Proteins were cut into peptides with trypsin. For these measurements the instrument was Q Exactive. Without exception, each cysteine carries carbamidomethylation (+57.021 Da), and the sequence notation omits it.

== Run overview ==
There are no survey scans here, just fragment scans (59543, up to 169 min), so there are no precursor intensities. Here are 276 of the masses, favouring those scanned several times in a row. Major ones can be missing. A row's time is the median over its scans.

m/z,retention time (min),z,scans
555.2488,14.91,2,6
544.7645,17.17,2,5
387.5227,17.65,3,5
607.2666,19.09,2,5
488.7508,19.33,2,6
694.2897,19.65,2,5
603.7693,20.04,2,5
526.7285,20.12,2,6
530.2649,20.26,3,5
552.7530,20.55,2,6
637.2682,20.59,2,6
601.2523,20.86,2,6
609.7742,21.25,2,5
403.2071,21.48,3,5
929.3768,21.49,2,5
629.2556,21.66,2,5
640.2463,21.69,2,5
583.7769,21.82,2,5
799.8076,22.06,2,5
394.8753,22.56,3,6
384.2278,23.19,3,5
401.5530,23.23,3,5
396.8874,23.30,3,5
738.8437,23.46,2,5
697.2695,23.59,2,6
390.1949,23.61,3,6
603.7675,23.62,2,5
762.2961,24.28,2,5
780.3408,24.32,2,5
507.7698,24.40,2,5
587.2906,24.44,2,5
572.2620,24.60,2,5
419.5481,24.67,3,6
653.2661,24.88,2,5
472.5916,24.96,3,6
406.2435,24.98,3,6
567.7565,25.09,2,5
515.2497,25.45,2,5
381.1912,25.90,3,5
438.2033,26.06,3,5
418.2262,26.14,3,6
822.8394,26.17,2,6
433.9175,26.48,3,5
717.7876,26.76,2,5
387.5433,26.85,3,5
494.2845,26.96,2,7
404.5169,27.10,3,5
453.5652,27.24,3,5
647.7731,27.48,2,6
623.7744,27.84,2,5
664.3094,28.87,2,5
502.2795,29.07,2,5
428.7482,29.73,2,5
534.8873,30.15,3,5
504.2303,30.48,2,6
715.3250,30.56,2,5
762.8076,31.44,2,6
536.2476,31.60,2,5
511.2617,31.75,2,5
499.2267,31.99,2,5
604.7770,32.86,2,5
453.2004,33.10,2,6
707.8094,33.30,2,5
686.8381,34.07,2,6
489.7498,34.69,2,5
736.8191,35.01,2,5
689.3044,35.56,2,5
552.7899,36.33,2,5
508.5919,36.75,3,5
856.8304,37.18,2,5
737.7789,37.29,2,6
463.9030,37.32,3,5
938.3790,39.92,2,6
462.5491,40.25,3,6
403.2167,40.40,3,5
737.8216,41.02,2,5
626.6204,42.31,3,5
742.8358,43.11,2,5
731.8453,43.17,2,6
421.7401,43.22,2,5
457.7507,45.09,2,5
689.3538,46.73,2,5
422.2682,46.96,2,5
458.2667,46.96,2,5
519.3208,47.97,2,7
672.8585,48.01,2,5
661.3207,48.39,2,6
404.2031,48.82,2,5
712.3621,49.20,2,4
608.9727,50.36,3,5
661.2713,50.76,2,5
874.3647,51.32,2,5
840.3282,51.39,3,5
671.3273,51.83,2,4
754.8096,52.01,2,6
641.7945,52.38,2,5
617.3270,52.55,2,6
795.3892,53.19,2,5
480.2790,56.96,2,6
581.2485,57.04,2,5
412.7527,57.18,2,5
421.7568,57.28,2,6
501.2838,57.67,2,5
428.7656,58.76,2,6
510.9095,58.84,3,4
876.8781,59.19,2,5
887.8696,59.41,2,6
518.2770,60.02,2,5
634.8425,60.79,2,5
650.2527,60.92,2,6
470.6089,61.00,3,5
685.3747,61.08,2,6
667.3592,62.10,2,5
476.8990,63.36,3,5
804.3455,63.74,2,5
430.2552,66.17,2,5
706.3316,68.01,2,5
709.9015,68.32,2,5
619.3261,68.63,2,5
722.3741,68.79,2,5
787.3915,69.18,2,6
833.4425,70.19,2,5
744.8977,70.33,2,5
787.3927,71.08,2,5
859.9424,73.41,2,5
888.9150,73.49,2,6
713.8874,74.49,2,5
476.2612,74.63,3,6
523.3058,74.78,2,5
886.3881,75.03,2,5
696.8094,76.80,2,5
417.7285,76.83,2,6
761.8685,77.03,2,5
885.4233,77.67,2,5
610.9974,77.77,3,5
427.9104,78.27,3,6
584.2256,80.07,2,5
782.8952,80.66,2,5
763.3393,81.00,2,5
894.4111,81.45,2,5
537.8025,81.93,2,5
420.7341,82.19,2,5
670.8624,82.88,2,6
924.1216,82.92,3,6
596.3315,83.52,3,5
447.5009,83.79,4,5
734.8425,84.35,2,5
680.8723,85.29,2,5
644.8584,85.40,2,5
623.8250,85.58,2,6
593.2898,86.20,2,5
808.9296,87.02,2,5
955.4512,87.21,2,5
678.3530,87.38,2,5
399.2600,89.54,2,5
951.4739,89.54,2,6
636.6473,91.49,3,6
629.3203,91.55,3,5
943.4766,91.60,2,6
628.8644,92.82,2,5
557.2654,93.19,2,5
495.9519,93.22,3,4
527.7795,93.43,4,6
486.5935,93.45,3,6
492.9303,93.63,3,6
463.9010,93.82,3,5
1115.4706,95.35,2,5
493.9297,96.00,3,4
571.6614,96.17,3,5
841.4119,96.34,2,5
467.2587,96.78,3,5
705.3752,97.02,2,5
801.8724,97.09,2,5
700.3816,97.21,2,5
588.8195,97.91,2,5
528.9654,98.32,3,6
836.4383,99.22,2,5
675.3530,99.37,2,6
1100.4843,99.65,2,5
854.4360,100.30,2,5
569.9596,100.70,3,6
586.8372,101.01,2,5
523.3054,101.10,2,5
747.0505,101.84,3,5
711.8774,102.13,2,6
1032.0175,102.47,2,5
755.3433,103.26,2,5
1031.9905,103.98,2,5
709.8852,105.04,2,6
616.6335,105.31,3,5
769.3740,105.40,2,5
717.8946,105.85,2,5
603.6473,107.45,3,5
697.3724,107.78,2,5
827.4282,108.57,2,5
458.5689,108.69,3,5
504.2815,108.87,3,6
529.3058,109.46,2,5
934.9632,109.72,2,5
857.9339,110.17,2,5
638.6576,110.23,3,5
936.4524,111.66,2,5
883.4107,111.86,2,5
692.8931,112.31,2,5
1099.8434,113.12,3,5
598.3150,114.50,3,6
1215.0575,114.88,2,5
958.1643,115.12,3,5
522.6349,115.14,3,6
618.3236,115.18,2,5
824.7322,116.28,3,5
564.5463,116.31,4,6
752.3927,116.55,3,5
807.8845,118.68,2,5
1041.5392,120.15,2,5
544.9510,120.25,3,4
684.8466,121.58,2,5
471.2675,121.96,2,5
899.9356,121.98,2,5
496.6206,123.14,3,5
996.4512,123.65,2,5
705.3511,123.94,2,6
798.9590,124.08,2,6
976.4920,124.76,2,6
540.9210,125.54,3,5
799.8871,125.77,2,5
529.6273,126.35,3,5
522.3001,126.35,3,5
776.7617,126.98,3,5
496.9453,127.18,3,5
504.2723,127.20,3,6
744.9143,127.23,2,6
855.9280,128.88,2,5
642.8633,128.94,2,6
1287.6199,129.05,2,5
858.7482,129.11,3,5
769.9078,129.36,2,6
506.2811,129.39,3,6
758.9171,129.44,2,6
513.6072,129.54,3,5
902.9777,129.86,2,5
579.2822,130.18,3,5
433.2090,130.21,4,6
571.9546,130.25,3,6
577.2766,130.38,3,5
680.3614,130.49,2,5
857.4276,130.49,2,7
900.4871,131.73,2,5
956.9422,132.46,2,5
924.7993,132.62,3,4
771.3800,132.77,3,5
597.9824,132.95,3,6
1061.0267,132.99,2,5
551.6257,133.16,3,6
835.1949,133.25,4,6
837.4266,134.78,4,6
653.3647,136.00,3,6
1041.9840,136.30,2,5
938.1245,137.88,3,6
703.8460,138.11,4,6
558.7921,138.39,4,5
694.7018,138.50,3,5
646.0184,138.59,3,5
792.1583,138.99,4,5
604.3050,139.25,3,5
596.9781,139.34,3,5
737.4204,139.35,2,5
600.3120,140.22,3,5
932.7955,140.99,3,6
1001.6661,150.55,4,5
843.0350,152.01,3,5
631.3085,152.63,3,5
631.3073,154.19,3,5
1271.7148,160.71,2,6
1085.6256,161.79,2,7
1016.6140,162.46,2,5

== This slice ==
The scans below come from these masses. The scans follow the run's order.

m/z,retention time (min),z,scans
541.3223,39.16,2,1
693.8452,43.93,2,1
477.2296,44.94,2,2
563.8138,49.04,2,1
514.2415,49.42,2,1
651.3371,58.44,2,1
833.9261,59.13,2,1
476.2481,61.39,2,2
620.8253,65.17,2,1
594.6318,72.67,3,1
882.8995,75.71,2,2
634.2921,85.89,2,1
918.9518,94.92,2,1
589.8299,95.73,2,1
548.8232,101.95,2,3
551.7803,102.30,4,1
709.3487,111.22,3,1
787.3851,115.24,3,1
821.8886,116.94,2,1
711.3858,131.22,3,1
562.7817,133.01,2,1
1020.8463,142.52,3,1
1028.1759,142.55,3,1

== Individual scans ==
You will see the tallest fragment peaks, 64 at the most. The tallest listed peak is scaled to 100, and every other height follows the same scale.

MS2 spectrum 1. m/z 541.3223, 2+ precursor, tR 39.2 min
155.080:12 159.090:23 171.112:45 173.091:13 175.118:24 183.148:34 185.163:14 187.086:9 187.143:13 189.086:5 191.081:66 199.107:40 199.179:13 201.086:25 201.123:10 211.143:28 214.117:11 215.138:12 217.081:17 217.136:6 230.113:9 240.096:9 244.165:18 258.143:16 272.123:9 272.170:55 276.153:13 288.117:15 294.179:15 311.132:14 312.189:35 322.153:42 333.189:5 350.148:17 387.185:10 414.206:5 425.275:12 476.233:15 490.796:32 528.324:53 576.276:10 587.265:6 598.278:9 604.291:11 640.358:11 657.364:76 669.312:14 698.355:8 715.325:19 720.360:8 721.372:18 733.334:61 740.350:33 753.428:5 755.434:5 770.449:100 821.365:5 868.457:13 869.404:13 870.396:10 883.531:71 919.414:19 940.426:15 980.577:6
Candidate peptides: {"TPLLEQRPK": 0.99}
Ions assigned:
  171.11 a2
  199.11 b2
  244.17 y2
  294.18 b3-H2O
  312.19 b3
  414.21 int(EQR)
  425.28 b4
  490.80 y8^2
  528.32 y4
  657.36 y5
  753.43 y6-NH3
  770.45 y6
  883.53 y7
  980.58 y8

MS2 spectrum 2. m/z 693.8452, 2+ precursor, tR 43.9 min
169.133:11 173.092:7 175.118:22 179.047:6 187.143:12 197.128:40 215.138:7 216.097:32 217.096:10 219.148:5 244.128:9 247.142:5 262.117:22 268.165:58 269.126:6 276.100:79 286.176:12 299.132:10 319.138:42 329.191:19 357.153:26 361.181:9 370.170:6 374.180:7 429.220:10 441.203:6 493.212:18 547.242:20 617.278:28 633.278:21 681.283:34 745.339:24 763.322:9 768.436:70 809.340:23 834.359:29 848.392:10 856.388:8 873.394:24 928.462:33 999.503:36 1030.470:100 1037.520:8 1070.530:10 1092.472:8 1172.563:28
Candidate peptides: {"ITAAPVATDADEGR": 0.99}
Ions assigned:
  175.12 y1
  187.14 a2
  197.13 b2-H2O
  215.14 b2
  244.13 int(TAA)
  268.17 b3-H2O
  286.18 b3
  361.18 y3
  547.24 y5
  763.32 y7
  834.36 y8
  1030.47 y10
  1172.56 y12

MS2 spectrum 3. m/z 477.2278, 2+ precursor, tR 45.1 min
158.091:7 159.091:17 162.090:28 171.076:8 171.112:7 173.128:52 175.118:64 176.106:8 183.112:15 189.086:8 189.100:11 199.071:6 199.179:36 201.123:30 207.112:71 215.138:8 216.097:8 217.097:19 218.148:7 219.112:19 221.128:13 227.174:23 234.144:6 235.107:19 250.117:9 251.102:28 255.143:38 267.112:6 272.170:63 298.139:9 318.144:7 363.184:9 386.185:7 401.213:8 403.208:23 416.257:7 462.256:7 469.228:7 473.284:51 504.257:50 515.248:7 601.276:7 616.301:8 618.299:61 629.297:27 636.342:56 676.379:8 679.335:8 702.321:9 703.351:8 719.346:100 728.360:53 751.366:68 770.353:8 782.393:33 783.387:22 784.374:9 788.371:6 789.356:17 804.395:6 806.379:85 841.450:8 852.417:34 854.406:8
Candidate peptides: {"FSTNTMPR": 0.99}
Ions assigned:
  158.09 y1-NH3
  171.08 int(ST-H2O)
  175.12 y1
  189.09 int(ST)
  207.11 a2
  216.10 int(TN)
  217.10 b2-H2O
  235.11 b2
  255.14 y2-NH3
  272.17 y2
  318.14 b3-H2O
  386.19 y3-NH3
  403.21 y3
  504.26 y4
  601.28 y5-NH3
  618.30 y5
  702.32 y6-NH3
  719.35 y6
  788.37 y7-H2O
  789.36 y7-NH3
  806.38 y7

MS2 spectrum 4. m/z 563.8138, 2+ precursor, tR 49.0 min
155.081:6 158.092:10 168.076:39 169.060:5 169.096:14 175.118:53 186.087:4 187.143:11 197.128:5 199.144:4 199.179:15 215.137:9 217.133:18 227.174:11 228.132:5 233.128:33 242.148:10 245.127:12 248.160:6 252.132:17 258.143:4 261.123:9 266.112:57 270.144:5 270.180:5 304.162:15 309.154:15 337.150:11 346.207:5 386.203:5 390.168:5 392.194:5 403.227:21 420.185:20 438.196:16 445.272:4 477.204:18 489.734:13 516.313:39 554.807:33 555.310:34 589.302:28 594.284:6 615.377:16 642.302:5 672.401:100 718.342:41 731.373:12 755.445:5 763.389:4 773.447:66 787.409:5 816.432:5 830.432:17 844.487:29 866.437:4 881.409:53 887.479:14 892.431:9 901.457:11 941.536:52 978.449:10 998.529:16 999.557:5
Candidate peptides: {"QGPATGVIVER": 0.99}
Ions assigned:
  155.08 int(GP)
  158.09 a2
  168.08 b2-H2O
  169.06 b2-NH3
  169.10 int(PA)
  175.12 y1
  186.09 b2
  252.13 int(PAT-H2O)
  258.14 int(TGV)
  266.11 b3-NH3
  270.14 int(PAT)
  270.18 int(GVI)
  304.16 y2
  337.15 b4-NH3
  386.20 y3-NH3
  403.23 y3
  438.20 b5-NH3
  516.31 y4
  554.81 precursor-H2O^2
  555.31 precursor-H2O^2 M+1
  594.28 b7-NH3
  615.38 y5
  672.40 y6
  755.45 y7-H2O
  773.45 y7
  844.49 y8
  941.54 y9

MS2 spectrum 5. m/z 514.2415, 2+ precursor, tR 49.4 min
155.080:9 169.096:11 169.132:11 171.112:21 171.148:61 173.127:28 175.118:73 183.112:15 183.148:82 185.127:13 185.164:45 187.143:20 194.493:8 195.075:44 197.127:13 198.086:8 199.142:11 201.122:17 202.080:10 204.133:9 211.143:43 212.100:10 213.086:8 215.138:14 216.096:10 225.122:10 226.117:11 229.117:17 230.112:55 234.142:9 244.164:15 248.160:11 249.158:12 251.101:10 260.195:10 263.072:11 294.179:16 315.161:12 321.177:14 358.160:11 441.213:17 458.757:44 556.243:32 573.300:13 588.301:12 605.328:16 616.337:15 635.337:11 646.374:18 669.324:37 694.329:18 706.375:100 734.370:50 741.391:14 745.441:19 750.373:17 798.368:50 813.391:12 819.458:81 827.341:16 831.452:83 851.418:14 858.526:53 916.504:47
Candidate peptides: {"VEELM[+15.9949]DFK picked at isotope +1": 0.35}
Ions assigned:
  201.12 a2
  229.12 b2
  294.18 y2
  358.16 b3
  556.24 y4
  605.33 y5-CH4SO
  669.32 y5
  734.37 y6-CH4SO
  798.37 y6

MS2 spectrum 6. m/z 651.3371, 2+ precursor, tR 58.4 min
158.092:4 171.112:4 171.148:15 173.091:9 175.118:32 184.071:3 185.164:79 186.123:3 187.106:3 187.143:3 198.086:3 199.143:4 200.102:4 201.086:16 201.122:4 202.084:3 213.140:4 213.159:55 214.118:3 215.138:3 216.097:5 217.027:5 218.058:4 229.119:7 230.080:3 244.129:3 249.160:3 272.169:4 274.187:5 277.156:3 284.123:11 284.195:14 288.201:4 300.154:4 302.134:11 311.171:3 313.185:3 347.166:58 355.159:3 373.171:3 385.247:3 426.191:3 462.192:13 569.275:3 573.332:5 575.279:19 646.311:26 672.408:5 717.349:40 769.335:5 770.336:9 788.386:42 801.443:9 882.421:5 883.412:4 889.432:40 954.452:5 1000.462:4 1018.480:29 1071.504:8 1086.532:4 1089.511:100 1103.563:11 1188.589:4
Candidate peptides: {"IVAETAAAIDGDR": 0.99}
Ions assigned:
  158.09 y1-NH3
  171.11 int(VA)
  173.09 int(TA)
  175.12 y1
  185.16 a2
  201.09 int(AE)
  201.12 int(ID-CO)
  213.16 b2
  214.12 int(AAA)
  229.12 int(ID)
  244.13 int(TAA)
  284.12 int(AET-H2O)
  284.20 b3
  300.15 int(VAE)
  302.13 int(AET)
  347.17 y3
  373.17 int(AETA)
  462.19 y4
  575.28 y5
  646.31 y6
  717.35 y7
  788.39 y8
  889.43 y9
  1000.46 y10-H2O
  1018.48 y10
  1071.50 y11-H2O
  1089.51 y11
  1188.59 y12

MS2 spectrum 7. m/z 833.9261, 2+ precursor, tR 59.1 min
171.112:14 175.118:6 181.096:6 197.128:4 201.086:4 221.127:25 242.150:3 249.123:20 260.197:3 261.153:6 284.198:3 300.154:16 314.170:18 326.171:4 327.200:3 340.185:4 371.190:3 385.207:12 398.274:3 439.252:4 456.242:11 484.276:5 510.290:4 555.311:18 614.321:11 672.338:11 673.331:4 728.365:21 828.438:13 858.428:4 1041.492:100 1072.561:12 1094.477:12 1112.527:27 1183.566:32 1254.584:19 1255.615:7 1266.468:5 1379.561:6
Candidate peptides: {"VAELAAAPTDNPEVNR": 0.99}
Ions assigned:
  171.11 b2
  175.12 y1
  201.09 int(AE)
  300.15 b3
  314.17 int(AEL)
  326.17 int(PEV)
  327.20 int(LAAA)
  385.21 int(AELA)
  484.28 b5
  555.31 b6
  614.32 y5
  728.37 y6
  1041.49 y9
  1112.53 y10
  1183.57 y11

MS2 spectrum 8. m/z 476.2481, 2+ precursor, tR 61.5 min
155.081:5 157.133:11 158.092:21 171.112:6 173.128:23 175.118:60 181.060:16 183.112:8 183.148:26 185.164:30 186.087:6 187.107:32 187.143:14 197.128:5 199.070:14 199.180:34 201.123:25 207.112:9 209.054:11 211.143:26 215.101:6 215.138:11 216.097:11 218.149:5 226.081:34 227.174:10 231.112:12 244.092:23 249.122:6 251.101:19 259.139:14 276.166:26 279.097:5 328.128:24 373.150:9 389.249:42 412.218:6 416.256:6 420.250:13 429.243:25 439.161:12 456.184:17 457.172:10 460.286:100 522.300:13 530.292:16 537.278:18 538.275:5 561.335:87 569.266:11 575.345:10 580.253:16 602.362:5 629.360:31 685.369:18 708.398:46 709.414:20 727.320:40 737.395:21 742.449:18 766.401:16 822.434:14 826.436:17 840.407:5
Candidate peptides: {"ENFTALTR": 0.99}
Ions assigned:
  158.09 y1-NH3
  175.12 y1
  216.10 a2
  226.08 b2-H2O
  244.09 b2
  259.14 y2-NH3
  276.17 y2
  373.15 b3-H2O
  389.25 y3
  460.29 y4
  561.34 y5
  708.40 y6

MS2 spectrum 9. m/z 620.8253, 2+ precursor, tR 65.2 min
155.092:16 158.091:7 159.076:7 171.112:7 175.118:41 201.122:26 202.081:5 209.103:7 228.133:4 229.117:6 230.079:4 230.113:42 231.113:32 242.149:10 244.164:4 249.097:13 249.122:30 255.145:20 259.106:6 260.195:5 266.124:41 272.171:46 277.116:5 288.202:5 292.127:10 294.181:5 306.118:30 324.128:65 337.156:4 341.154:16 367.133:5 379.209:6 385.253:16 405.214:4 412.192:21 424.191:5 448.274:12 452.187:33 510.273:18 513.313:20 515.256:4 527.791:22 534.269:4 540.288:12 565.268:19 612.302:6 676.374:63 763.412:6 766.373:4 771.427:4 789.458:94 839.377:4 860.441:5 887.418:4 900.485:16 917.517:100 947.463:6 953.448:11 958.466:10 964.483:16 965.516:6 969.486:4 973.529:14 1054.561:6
Candidate peptides: {"DAHQLYQIPR": 0.99}
Ions assigned:
  158.09 y1-NH3
  159.08 a2
  175.12 y1
  209.10 int(AH)
  242.15 int(QL)
  255.15 y2-NH3
  266.12 int(HQ)
  272.17 y2
  292.13 int(YQ)
  306.12 b3-H2O
  324.13 b3
  379.21 int(HQL)
  385.25 y3
  405.21 int(QLY)
  424.19 a4
  452.19 b4
  513.31 y4
  527.79 y8^2
  565.27 b5
  676.37 y5
  789.46 y6
  900.49 y7-NH3
  917.52 y7

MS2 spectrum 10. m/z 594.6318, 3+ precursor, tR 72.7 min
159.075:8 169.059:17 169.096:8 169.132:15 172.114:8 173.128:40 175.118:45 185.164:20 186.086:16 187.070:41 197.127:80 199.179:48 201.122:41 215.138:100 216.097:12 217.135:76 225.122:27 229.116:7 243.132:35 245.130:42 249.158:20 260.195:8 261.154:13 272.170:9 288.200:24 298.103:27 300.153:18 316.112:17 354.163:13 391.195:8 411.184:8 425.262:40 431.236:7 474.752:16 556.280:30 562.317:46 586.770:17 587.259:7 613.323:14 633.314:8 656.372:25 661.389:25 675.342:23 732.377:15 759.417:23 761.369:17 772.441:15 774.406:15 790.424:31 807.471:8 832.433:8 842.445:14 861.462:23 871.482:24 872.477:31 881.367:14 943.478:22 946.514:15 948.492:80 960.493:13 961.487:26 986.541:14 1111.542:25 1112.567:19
Candidate peptides: {"ELEGELYSAEVHHIR": 0.99}
Ions assigned:
  175.12 y1
  215.14 a2
  225.12 b2-H2O
  243.13 b2
  288.20 y2
  298.10 int(EGE-H2O)
  300.15 int(LEG)
  316.11 int(EGE)
  354.16 b3-H2O
  411.18 b4-H2O
  425.26 y3
  431.24 y7^2
  474.75 y8^2
  556.28 y9^2
  562.32 y4
  661.39 y5
  761.37 y13-H2O^2
  790.42 y6
  861.46 y7
  948.49 y8
  1111.54 y9

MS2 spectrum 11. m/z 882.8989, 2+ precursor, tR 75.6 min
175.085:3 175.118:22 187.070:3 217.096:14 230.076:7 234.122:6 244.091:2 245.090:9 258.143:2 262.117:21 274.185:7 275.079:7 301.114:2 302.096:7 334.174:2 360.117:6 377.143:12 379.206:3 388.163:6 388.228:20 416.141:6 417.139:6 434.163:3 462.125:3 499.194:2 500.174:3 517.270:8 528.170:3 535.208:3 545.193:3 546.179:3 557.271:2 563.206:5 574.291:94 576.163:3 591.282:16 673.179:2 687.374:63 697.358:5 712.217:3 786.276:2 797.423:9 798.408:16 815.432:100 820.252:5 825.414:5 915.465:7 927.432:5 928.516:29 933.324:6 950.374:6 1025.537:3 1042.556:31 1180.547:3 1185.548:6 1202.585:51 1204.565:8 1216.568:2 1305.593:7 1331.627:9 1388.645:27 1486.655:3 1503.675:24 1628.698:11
Candidate peptides: {"FNDGECNIQLGENVR": 0.99}
Ions assigned:
  175.12 y1
  187.07 int(GE)
  230.08 int(ND)
  234.12 a2
  244.09 int(EN)
  245.09 b2-NH3
  262.12 b2
  274.19 y2
  275.08 int(CN)
  301.11 int(GEN)
  302.10 int(DGE)
  360.12 b3-NH3
  377.14 b3
  388.16 int(CNI)
  388.23 y3
  416.14 int(NDGE)
  417.14 b4-NH3
  434.16 b4
  462.13 int(DGEC)
  517.27 y4
  535.21 a5
  545.19 b5-H2O
  546.18 b5-NH3
  563.21 b5
  574.29 y5
  687.37 y6
  797.42 y7-H2O
  798.41 y7-NH3
  815.43 y7
  820.25 b7-NH3
  928.52 y8
  1025.54 y9-NH3
  1042.56 y9
  1202.59 y10
  1331.63 y11
  1388.65 y12
  1486.66 y13-NH3
  1503.68 y13

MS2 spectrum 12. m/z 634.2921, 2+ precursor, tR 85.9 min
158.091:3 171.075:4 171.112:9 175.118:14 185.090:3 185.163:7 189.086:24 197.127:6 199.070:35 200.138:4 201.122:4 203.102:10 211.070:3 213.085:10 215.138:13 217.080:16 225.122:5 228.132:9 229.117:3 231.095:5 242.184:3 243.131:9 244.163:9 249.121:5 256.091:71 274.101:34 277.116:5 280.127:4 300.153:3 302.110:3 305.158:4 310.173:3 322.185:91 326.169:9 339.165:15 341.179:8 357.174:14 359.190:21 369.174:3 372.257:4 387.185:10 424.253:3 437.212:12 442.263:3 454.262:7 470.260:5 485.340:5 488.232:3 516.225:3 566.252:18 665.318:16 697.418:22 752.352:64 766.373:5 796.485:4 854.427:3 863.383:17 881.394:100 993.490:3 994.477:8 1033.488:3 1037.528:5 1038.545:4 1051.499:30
Candidate peptides: {"DTGIESVEDFR": 0.99}
Ions assigned:
  158.09 y1-NH3
  171.11 int(GI)
  175.12 y1
  189.09 a2
  199.07 b2-H2O
  201.12 int(VE-CO)
  215.14 int(IE-CO)
  217.08 b2
  225.12 int(IE-H2O)
  229.12 int(VE)
  243.13 int(IE)
  256.09 b3-H2O
  274.10 b3
  300.15 int(GIE)
  305.16 y2-NH3
  322.19 y2
  359.19 a4
  369.17 b4-H2O
  387.19 b4
  437.21 y3
  488.23 a5
  516.23 b5
  566.25 y4
  665.32 y5
  752.35 y6
  863.38 y7-H2O
  881.39 y7
  994.48 y8
  1033.49 y9-H2O
  1051.50 y9

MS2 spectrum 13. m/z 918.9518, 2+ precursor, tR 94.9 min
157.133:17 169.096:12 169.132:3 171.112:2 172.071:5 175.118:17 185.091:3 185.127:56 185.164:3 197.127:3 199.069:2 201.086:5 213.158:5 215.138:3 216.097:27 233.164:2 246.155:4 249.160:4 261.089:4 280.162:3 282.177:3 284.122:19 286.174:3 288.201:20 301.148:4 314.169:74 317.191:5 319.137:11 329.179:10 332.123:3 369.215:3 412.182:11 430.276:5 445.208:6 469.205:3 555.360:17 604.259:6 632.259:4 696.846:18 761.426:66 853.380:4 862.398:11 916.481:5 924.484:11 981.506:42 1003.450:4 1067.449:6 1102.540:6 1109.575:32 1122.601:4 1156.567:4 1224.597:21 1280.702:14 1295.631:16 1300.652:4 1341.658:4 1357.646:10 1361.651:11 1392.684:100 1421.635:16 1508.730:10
Candidate peptides: {"LAEMPADQGYPAYLAAR": 0.99}
Ions assigned:
  157.13 a2
  169.10 int(PA)
  175.12 y1
  185.13 b2
  201.09 int(AE)
  246.16 y2
  261.09 int(EM)
  284.12 int(PAD)
  286.17 a3
  314.17 b3
  317.19 y3
  332.12 int(AEM)
  412.18 int(PADQ)
  430.28 y4
  445.21 b4
  469.21 int(PADQG)
  696.85 y13^2
  761.43 y7
  862.40 y16^2
  924.48 y8
  981.51 y9
  1109.58 y10
  1224.60 y11
  1295.63 y12
  1392.68 y13

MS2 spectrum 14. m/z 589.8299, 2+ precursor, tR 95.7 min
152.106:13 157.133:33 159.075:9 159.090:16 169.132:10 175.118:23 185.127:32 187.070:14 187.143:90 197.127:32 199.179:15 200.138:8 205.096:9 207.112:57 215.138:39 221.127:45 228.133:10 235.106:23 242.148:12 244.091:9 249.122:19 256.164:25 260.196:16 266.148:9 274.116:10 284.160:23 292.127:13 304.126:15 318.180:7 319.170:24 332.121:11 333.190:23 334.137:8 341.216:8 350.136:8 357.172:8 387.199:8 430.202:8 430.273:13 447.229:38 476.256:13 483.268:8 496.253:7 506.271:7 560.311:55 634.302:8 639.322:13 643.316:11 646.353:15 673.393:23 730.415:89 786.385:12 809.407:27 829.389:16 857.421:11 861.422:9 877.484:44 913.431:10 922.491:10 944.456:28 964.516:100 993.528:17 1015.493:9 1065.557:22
Candidate peptides: {"AIALYTDLAAR picked at isotope +1": 0.80}
Ions assigned:
  157.13 a2
  175.12 y1
  185.13 b2
  256.16 b3
  430.27 y4
  646.35 y6
  809.41 y7
  922.49 y8
  993.53 y9

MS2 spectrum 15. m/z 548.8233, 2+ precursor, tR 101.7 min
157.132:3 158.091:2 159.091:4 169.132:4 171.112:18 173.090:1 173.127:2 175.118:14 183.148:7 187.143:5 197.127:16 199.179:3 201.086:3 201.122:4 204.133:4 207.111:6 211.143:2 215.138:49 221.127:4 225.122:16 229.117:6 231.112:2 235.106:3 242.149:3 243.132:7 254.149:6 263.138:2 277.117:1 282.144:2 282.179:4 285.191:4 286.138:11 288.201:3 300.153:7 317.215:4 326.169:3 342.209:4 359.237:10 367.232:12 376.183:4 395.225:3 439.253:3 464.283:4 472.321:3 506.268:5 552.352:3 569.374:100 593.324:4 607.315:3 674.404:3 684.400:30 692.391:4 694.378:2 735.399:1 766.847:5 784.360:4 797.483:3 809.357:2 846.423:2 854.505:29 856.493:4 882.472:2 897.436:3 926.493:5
Candidate peptides: {"ELGIDPIAIR": 0.99}
Ions assigned:
  158.09 y1-NH3
  171.11 int(LG)
  175.12 y1
  183.15 int(PI-CO)
  201.12 int(ID-CO)
  211.14 int(PI)
  215.14 a2
  225.12 b2-H2O
  229.12 int(ID)
  243.13 b2
  282.14 b3-H2O
  282.18 int(PIA)
  285.19 y5^2
  286.14 int(GID)
  288.20 y2
  300.15 b3
  326.17 int(IDP)
  342.21 y3-NH3
  359.24 y3
  395.23 b4-H2O
  439.25 int(IDPI)
  472.32 y4
  552.35 y5-NH3
  569.37 y5
  684.40 y6
  797.48 y7
  854.51 y8

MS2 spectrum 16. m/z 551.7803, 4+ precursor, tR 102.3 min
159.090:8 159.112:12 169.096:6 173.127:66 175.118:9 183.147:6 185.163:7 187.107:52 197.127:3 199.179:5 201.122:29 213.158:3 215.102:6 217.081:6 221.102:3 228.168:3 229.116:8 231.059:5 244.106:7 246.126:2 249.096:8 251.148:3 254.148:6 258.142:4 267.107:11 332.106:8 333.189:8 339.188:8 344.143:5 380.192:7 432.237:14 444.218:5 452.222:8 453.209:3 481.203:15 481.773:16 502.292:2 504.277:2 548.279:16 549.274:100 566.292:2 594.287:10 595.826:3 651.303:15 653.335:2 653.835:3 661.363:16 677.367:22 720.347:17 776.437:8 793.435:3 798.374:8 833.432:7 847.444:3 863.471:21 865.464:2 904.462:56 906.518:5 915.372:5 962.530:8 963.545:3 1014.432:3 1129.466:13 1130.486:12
Candidate peptides: {"DVEHLGFTDDVVTVKPGYGR": 0.99}
Ions assigned:
  175.12 y1
  187.11 a2
  215.10 b2
  332.11 int(TDD)
  339.19 y6^2
  344.14 b3
  380.19 int(EHL)
  452.22 y4
  453.21 a4
  481.20 b4
  549.27 y5
  566.29 a5
  594.29 b5
  595.83 y11^2
  651.30 b6
  653.34 y12^2
  653.84 y12^2 M+1
  677.37 y6
  776.44 y7
  798.37 b7
  1129.47 b10

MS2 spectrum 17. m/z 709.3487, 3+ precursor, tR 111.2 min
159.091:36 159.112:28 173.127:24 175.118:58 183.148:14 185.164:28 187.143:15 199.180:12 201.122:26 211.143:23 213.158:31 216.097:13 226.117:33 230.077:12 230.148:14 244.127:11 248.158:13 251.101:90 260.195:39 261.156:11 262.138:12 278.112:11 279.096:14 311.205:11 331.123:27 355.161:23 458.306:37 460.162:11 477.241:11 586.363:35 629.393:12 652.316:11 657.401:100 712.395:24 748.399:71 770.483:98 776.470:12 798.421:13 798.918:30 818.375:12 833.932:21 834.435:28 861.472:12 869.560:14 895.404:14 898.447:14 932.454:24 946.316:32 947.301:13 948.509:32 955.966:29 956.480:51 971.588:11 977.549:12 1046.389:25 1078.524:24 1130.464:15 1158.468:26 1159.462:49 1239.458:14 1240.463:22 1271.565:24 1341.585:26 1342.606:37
Candidate peptides: {"TNDEAGDGTTTATVLAQAIVR with a sodium ion in place of a proton (+21.982 Da); the site is not settled": 0.90}
Ions assigned:
  175.12 y1
  216.10 b2
  331.12 b3
  458.31 y4
  460.16 b4
  586.36 y5
  657.40 y6
  770.48 y7
  798.42 y16^2
  833.93 y17^2
  834.44 y17^2 M+1
  869.56 y8
  898.45 y18^2
  955.97 y19^2
  1239.46 b13-H2O
  1240.46 b13-NH3

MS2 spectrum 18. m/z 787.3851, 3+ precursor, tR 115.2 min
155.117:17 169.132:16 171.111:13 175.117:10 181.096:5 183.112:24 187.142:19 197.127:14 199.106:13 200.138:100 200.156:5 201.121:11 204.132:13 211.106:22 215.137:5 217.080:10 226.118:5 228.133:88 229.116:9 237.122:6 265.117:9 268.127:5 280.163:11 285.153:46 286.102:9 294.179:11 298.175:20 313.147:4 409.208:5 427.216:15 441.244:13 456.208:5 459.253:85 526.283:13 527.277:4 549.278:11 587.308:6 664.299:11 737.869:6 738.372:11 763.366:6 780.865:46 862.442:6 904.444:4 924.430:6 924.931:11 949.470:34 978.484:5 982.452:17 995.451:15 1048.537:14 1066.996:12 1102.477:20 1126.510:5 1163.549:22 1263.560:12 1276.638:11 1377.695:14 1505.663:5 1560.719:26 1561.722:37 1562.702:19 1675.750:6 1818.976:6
Candidate peptides: {"NLGLDTSVPSLHMCFTGAPGTGK": 0.99}
Ions assigned:
  169.13 int(VP-CO)
  171.11 int(LG)
  183.11 int(SL-H2O)
  197.13 int(VP)
  200.14 a2
  201.12 int(SL)
  204.13 y2
  211.11 b2-NH3
  217.08 int(DT)
  226.12 int(GAP)
  228.13 b2
  229.12 int(LD)
  268.13 b3-NH3
  280.16 int(PSL-H2O)
  285.15 b3
  298.18 int(PSL)
  313.15 int(PGTG)
  409.21 y9-H2O^2
  441.24 y5-H2O
  459.25 y5
  587.31 y7
  763.37 b14^2
  780.87 y15^2
  924.43 y18^2
  924.93 y18^2 M+1
  995.45 y10
  1067.00 y21^2
  1126.51 y11
  1263.56 y12
  1560.72 y15
  1561.72 y15 M+1

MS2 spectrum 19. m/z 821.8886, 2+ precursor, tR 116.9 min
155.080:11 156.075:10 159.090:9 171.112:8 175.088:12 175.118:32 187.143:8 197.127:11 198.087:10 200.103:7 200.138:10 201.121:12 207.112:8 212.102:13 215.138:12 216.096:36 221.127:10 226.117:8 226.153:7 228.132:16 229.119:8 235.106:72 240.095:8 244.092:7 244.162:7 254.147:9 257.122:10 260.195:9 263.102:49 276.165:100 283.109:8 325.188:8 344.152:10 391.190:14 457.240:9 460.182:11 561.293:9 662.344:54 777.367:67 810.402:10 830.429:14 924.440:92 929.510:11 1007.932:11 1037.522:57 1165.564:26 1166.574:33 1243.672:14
Candidate peptides: {"DFSQQLFDTGLDTR": 0.99}
Ions assigned:
  171.11 int(GL)
  175.12 y1
  198.09 int(SQ-H2O)
  216.10 int(SQ)
  235.11 a2
  257.12 int(QQ)
  263.10 b2
  276.17 y2
  344.15 int(SQQ)
  391.19 y3
  457.24 int(SQQL)
  460.18 b4-H2O
  561.29 y5
  662.34 y6
  777.37 y7
  924.44 y8
  1037.52 y9
  1165.56 y10
  1166.57 y10 M+1

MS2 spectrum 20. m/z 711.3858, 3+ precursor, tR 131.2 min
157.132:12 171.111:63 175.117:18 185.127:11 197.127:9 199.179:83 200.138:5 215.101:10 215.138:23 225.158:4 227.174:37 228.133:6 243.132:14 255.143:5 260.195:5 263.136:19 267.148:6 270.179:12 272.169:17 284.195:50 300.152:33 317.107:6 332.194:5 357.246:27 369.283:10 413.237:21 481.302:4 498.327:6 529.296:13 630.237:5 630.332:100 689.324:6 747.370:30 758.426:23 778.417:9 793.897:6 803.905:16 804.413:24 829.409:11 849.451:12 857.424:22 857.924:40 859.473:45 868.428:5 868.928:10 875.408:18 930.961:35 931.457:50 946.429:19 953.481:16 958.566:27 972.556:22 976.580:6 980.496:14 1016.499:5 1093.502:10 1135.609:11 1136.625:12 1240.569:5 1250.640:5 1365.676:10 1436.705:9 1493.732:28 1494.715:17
Candidate peptides: {"ILGLEIGADDYLTKPFNPR": 0.99}
Ions assigned:
  171.11 int(LG)
  175.12 y1
  197.13 int(LT-H2O)
  199.18 a2
  215.14 int(LT)
  227.17 b2
  243.13 int(LE)
  255.14 y2-NH3
  272.17 y2
  284.20 b3
  300.15 int(GLE)
  413.24 int(LGLE)
  630.33 y5
  747.37 y13^2
  758.43 y6
  803.91 y14^2
  804.41 y14^2 M+1
  859.47 y7
  868.43 y15^2
  868.93 y15^2 M+1
  953.48 y17^2
  972.56 y8
  1135.61 y9
  1250.64 y10
  1365.68 y11
  1436.71 y12
  1493.73 y13

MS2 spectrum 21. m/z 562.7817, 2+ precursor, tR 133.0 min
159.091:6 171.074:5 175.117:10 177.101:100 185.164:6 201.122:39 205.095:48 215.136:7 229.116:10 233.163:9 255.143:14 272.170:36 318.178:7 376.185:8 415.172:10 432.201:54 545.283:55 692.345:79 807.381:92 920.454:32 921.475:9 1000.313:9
Candidate peptides: {"GFLDFICPR": 0.99}
Ions assigned:
  175.12 y1
  177.10 a2
  201.12 int(LD-CO)
  205.10 b2
  229.12 int(LD)
  255.14 y2-NH3
  272.17 y2
  318.18 b3
  376.19 int(FLD)
  415.17 y3-NH3
  432.20 y3
  545.28 y4
  692.35 y5
  807.38 y6
  920.45 y7

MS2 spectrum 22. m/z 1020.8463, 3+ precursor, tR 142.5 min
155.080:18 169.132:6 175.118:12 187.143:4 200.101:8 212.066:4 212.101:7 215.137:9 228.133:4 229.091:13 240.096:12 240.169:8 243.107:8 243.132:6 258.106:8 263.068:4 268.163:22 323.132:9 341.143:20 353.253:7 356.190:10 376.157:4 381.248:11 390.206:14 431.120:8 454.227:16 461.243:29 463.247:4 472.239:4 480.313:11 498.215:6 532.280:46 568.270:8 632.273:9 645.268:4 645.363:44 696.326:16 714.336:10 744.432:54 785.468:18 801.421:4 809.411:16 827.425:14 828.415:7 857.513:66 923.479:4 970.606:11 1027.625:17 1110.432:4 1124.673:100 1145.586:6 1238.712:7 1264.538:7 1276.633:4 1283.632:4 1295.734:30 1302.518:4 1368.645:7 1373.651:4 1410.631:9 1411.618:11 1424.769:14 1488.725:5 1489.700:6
Candidate peptides: {"EQTLNQILTEM[+15.9949]DGFEGNPGIIVIAATNR": 0.99}
Ions assigned:
  155.08 int(PG)
  175.12 y1
  187.14 int(TL-CO)
  212.10 int(NP)
  215.14 int(TL)
  228.13 int(LN)
  240.10 b2-H2O
  243.11 int(NQ)
  258.11 b2
  263.07 int(M[+15.9949]D)
  268.16 int(PGI)
  341.14 b3-H2O
  356.19 int(LNQ)
  381.25 int(PGII)
  390.21 y3
  454.23 b4-H2O
  461.24 y4
  472.24 b4
  480.31 int(PGIIV)
  532.28 y5
  568.27 b5-H2O
  645.36 y6
  696.33 b6-H2O
  714.34 b6
  744.43 y7
  809.41 b7-H2O
  827.43 b7
  857.51 y8
  923.48 b8-NH3
  970.61 y9
  1027.63 y10
  1124.67 y11
  1238.71 y12
  1295.73 y13
  1368.65 b12-CH4SO
  1424.77 y14

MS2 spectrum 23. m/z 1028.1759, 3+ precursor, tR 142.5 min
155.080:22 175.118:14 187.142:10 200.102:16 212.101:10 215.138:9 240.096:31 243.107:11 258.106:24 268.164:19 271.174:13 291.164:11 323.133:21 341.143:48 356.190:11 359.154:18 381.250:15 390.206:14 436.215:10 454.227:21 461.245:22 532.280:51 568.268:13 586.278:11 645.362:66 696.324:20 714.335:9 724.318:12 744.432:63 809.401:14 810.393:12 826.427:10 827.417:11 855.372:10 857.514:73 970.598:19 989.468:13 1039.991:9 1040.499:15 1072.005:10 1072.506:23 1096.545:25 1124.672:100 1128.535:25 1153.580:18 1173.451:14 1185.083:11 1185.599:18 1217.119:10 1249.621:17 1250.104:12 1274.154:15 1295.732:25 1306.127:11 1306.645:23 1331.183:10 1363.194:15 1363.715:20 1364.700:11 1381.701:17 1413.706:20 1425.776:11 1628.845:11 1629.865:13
Relative to scan 22, this peptide measures about 21.99 Da heavier. Recurring here: scan 22's y4, y5, y6, y7, y8, y9, y11 and y13.
Candidate peptides: {"EQTLNQILTEM[+15.9949]DGFEGNPGIIVIAATNR with a sodium ion in place of a proton (+21.982 Da) (unlocalised)": 0.90}
Ions assigned:
  155.08 int(PG)
  175.12 y1
  187.14 int(TL-CO)
  212.10 int(NP)
  215.14 int(TL)
  240.10 b2-H2O
  243.11 int(NQ)
  258.11 b2
  268.16 int(PGI)
  341.14 b3-H2O
  356.19 int(LNQ)
  359.15 b3
  390.21 y3
  454.23 b4-H2O
  461.25 y4
  532.28 y5
  568.27 b5-H2O
  586.28 b5
  645.36 y6
  696.32 b6-H2O
  714.34 b6
  744.43 y7
  809.40 b7-H2O
  810.39 b7-NH3
  827.42 b7
  857.51 y8
  970.60 y9
  1072.01 y20^2
  1072.51 y20^2 M+1
  1096.55 y21-CH4SO^2
  1124.67 y11
  1128.54 y21^2
  1153.58 b10-NH3
  1185.08 y22^2
  1295.73 y13
  1306.13 y24^2
  1628.85 y16

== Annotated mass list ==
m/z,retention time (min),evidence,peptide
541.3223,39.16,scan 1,TPLLEQRPK
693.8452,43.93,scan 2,ITAAPVATDADEGR
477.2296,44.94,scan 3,FSTNTMPR
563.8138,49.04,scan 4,QGPATGVIVER
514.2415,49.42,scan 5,VEELM[+15.9949]DFK picked at isotope +1 (only a guess)
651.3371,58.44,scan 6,IVAETAAAIDGDR
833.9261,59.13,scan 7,VAELAAAPTDNPEVNR
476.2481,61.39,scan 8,ENFTALTR
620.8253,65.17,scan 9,DAHQLYQIPR
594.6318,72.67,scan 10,ELEGELYSAEVHHIR
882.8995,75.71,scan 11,FNDGECNIQLGENVR
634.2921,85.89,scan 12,DTGIESVEDFR
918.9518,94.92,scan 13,LAEMPADQGYPAYLAAR
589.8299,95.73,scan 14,AIALYTDLAAR picked at isotope +1 (uncertain)
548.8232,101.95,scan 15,ELGIDPIAIR
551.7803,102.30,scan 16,DVEHLGFTDDVVTVKPGYGR
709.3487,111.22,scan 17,"TNDEAGDGTTTATVLAQAIVR plus a sodium ion in place of a proton (+21.982 Da), site not determined"
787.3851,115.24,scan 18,NLGLDTSVPSLHMCFTGAPGTGK
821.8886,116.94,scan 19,DFSQQLFDTGLDTR
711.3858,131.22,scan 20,ILGLEIGADDYLTKPFNPR
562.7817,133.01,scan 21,GFLDFICPR
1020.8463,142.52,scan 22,EQTLNQILTEM[+15.9949]DGFEGNPGIIVIAATNR
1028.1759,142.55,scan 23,"EQTLNQILTEM[+15.9949]DGFEGNPGIIVIAATNR, carrying a sodium ion in place of a proton (+21.982 Da) at an undetermined site"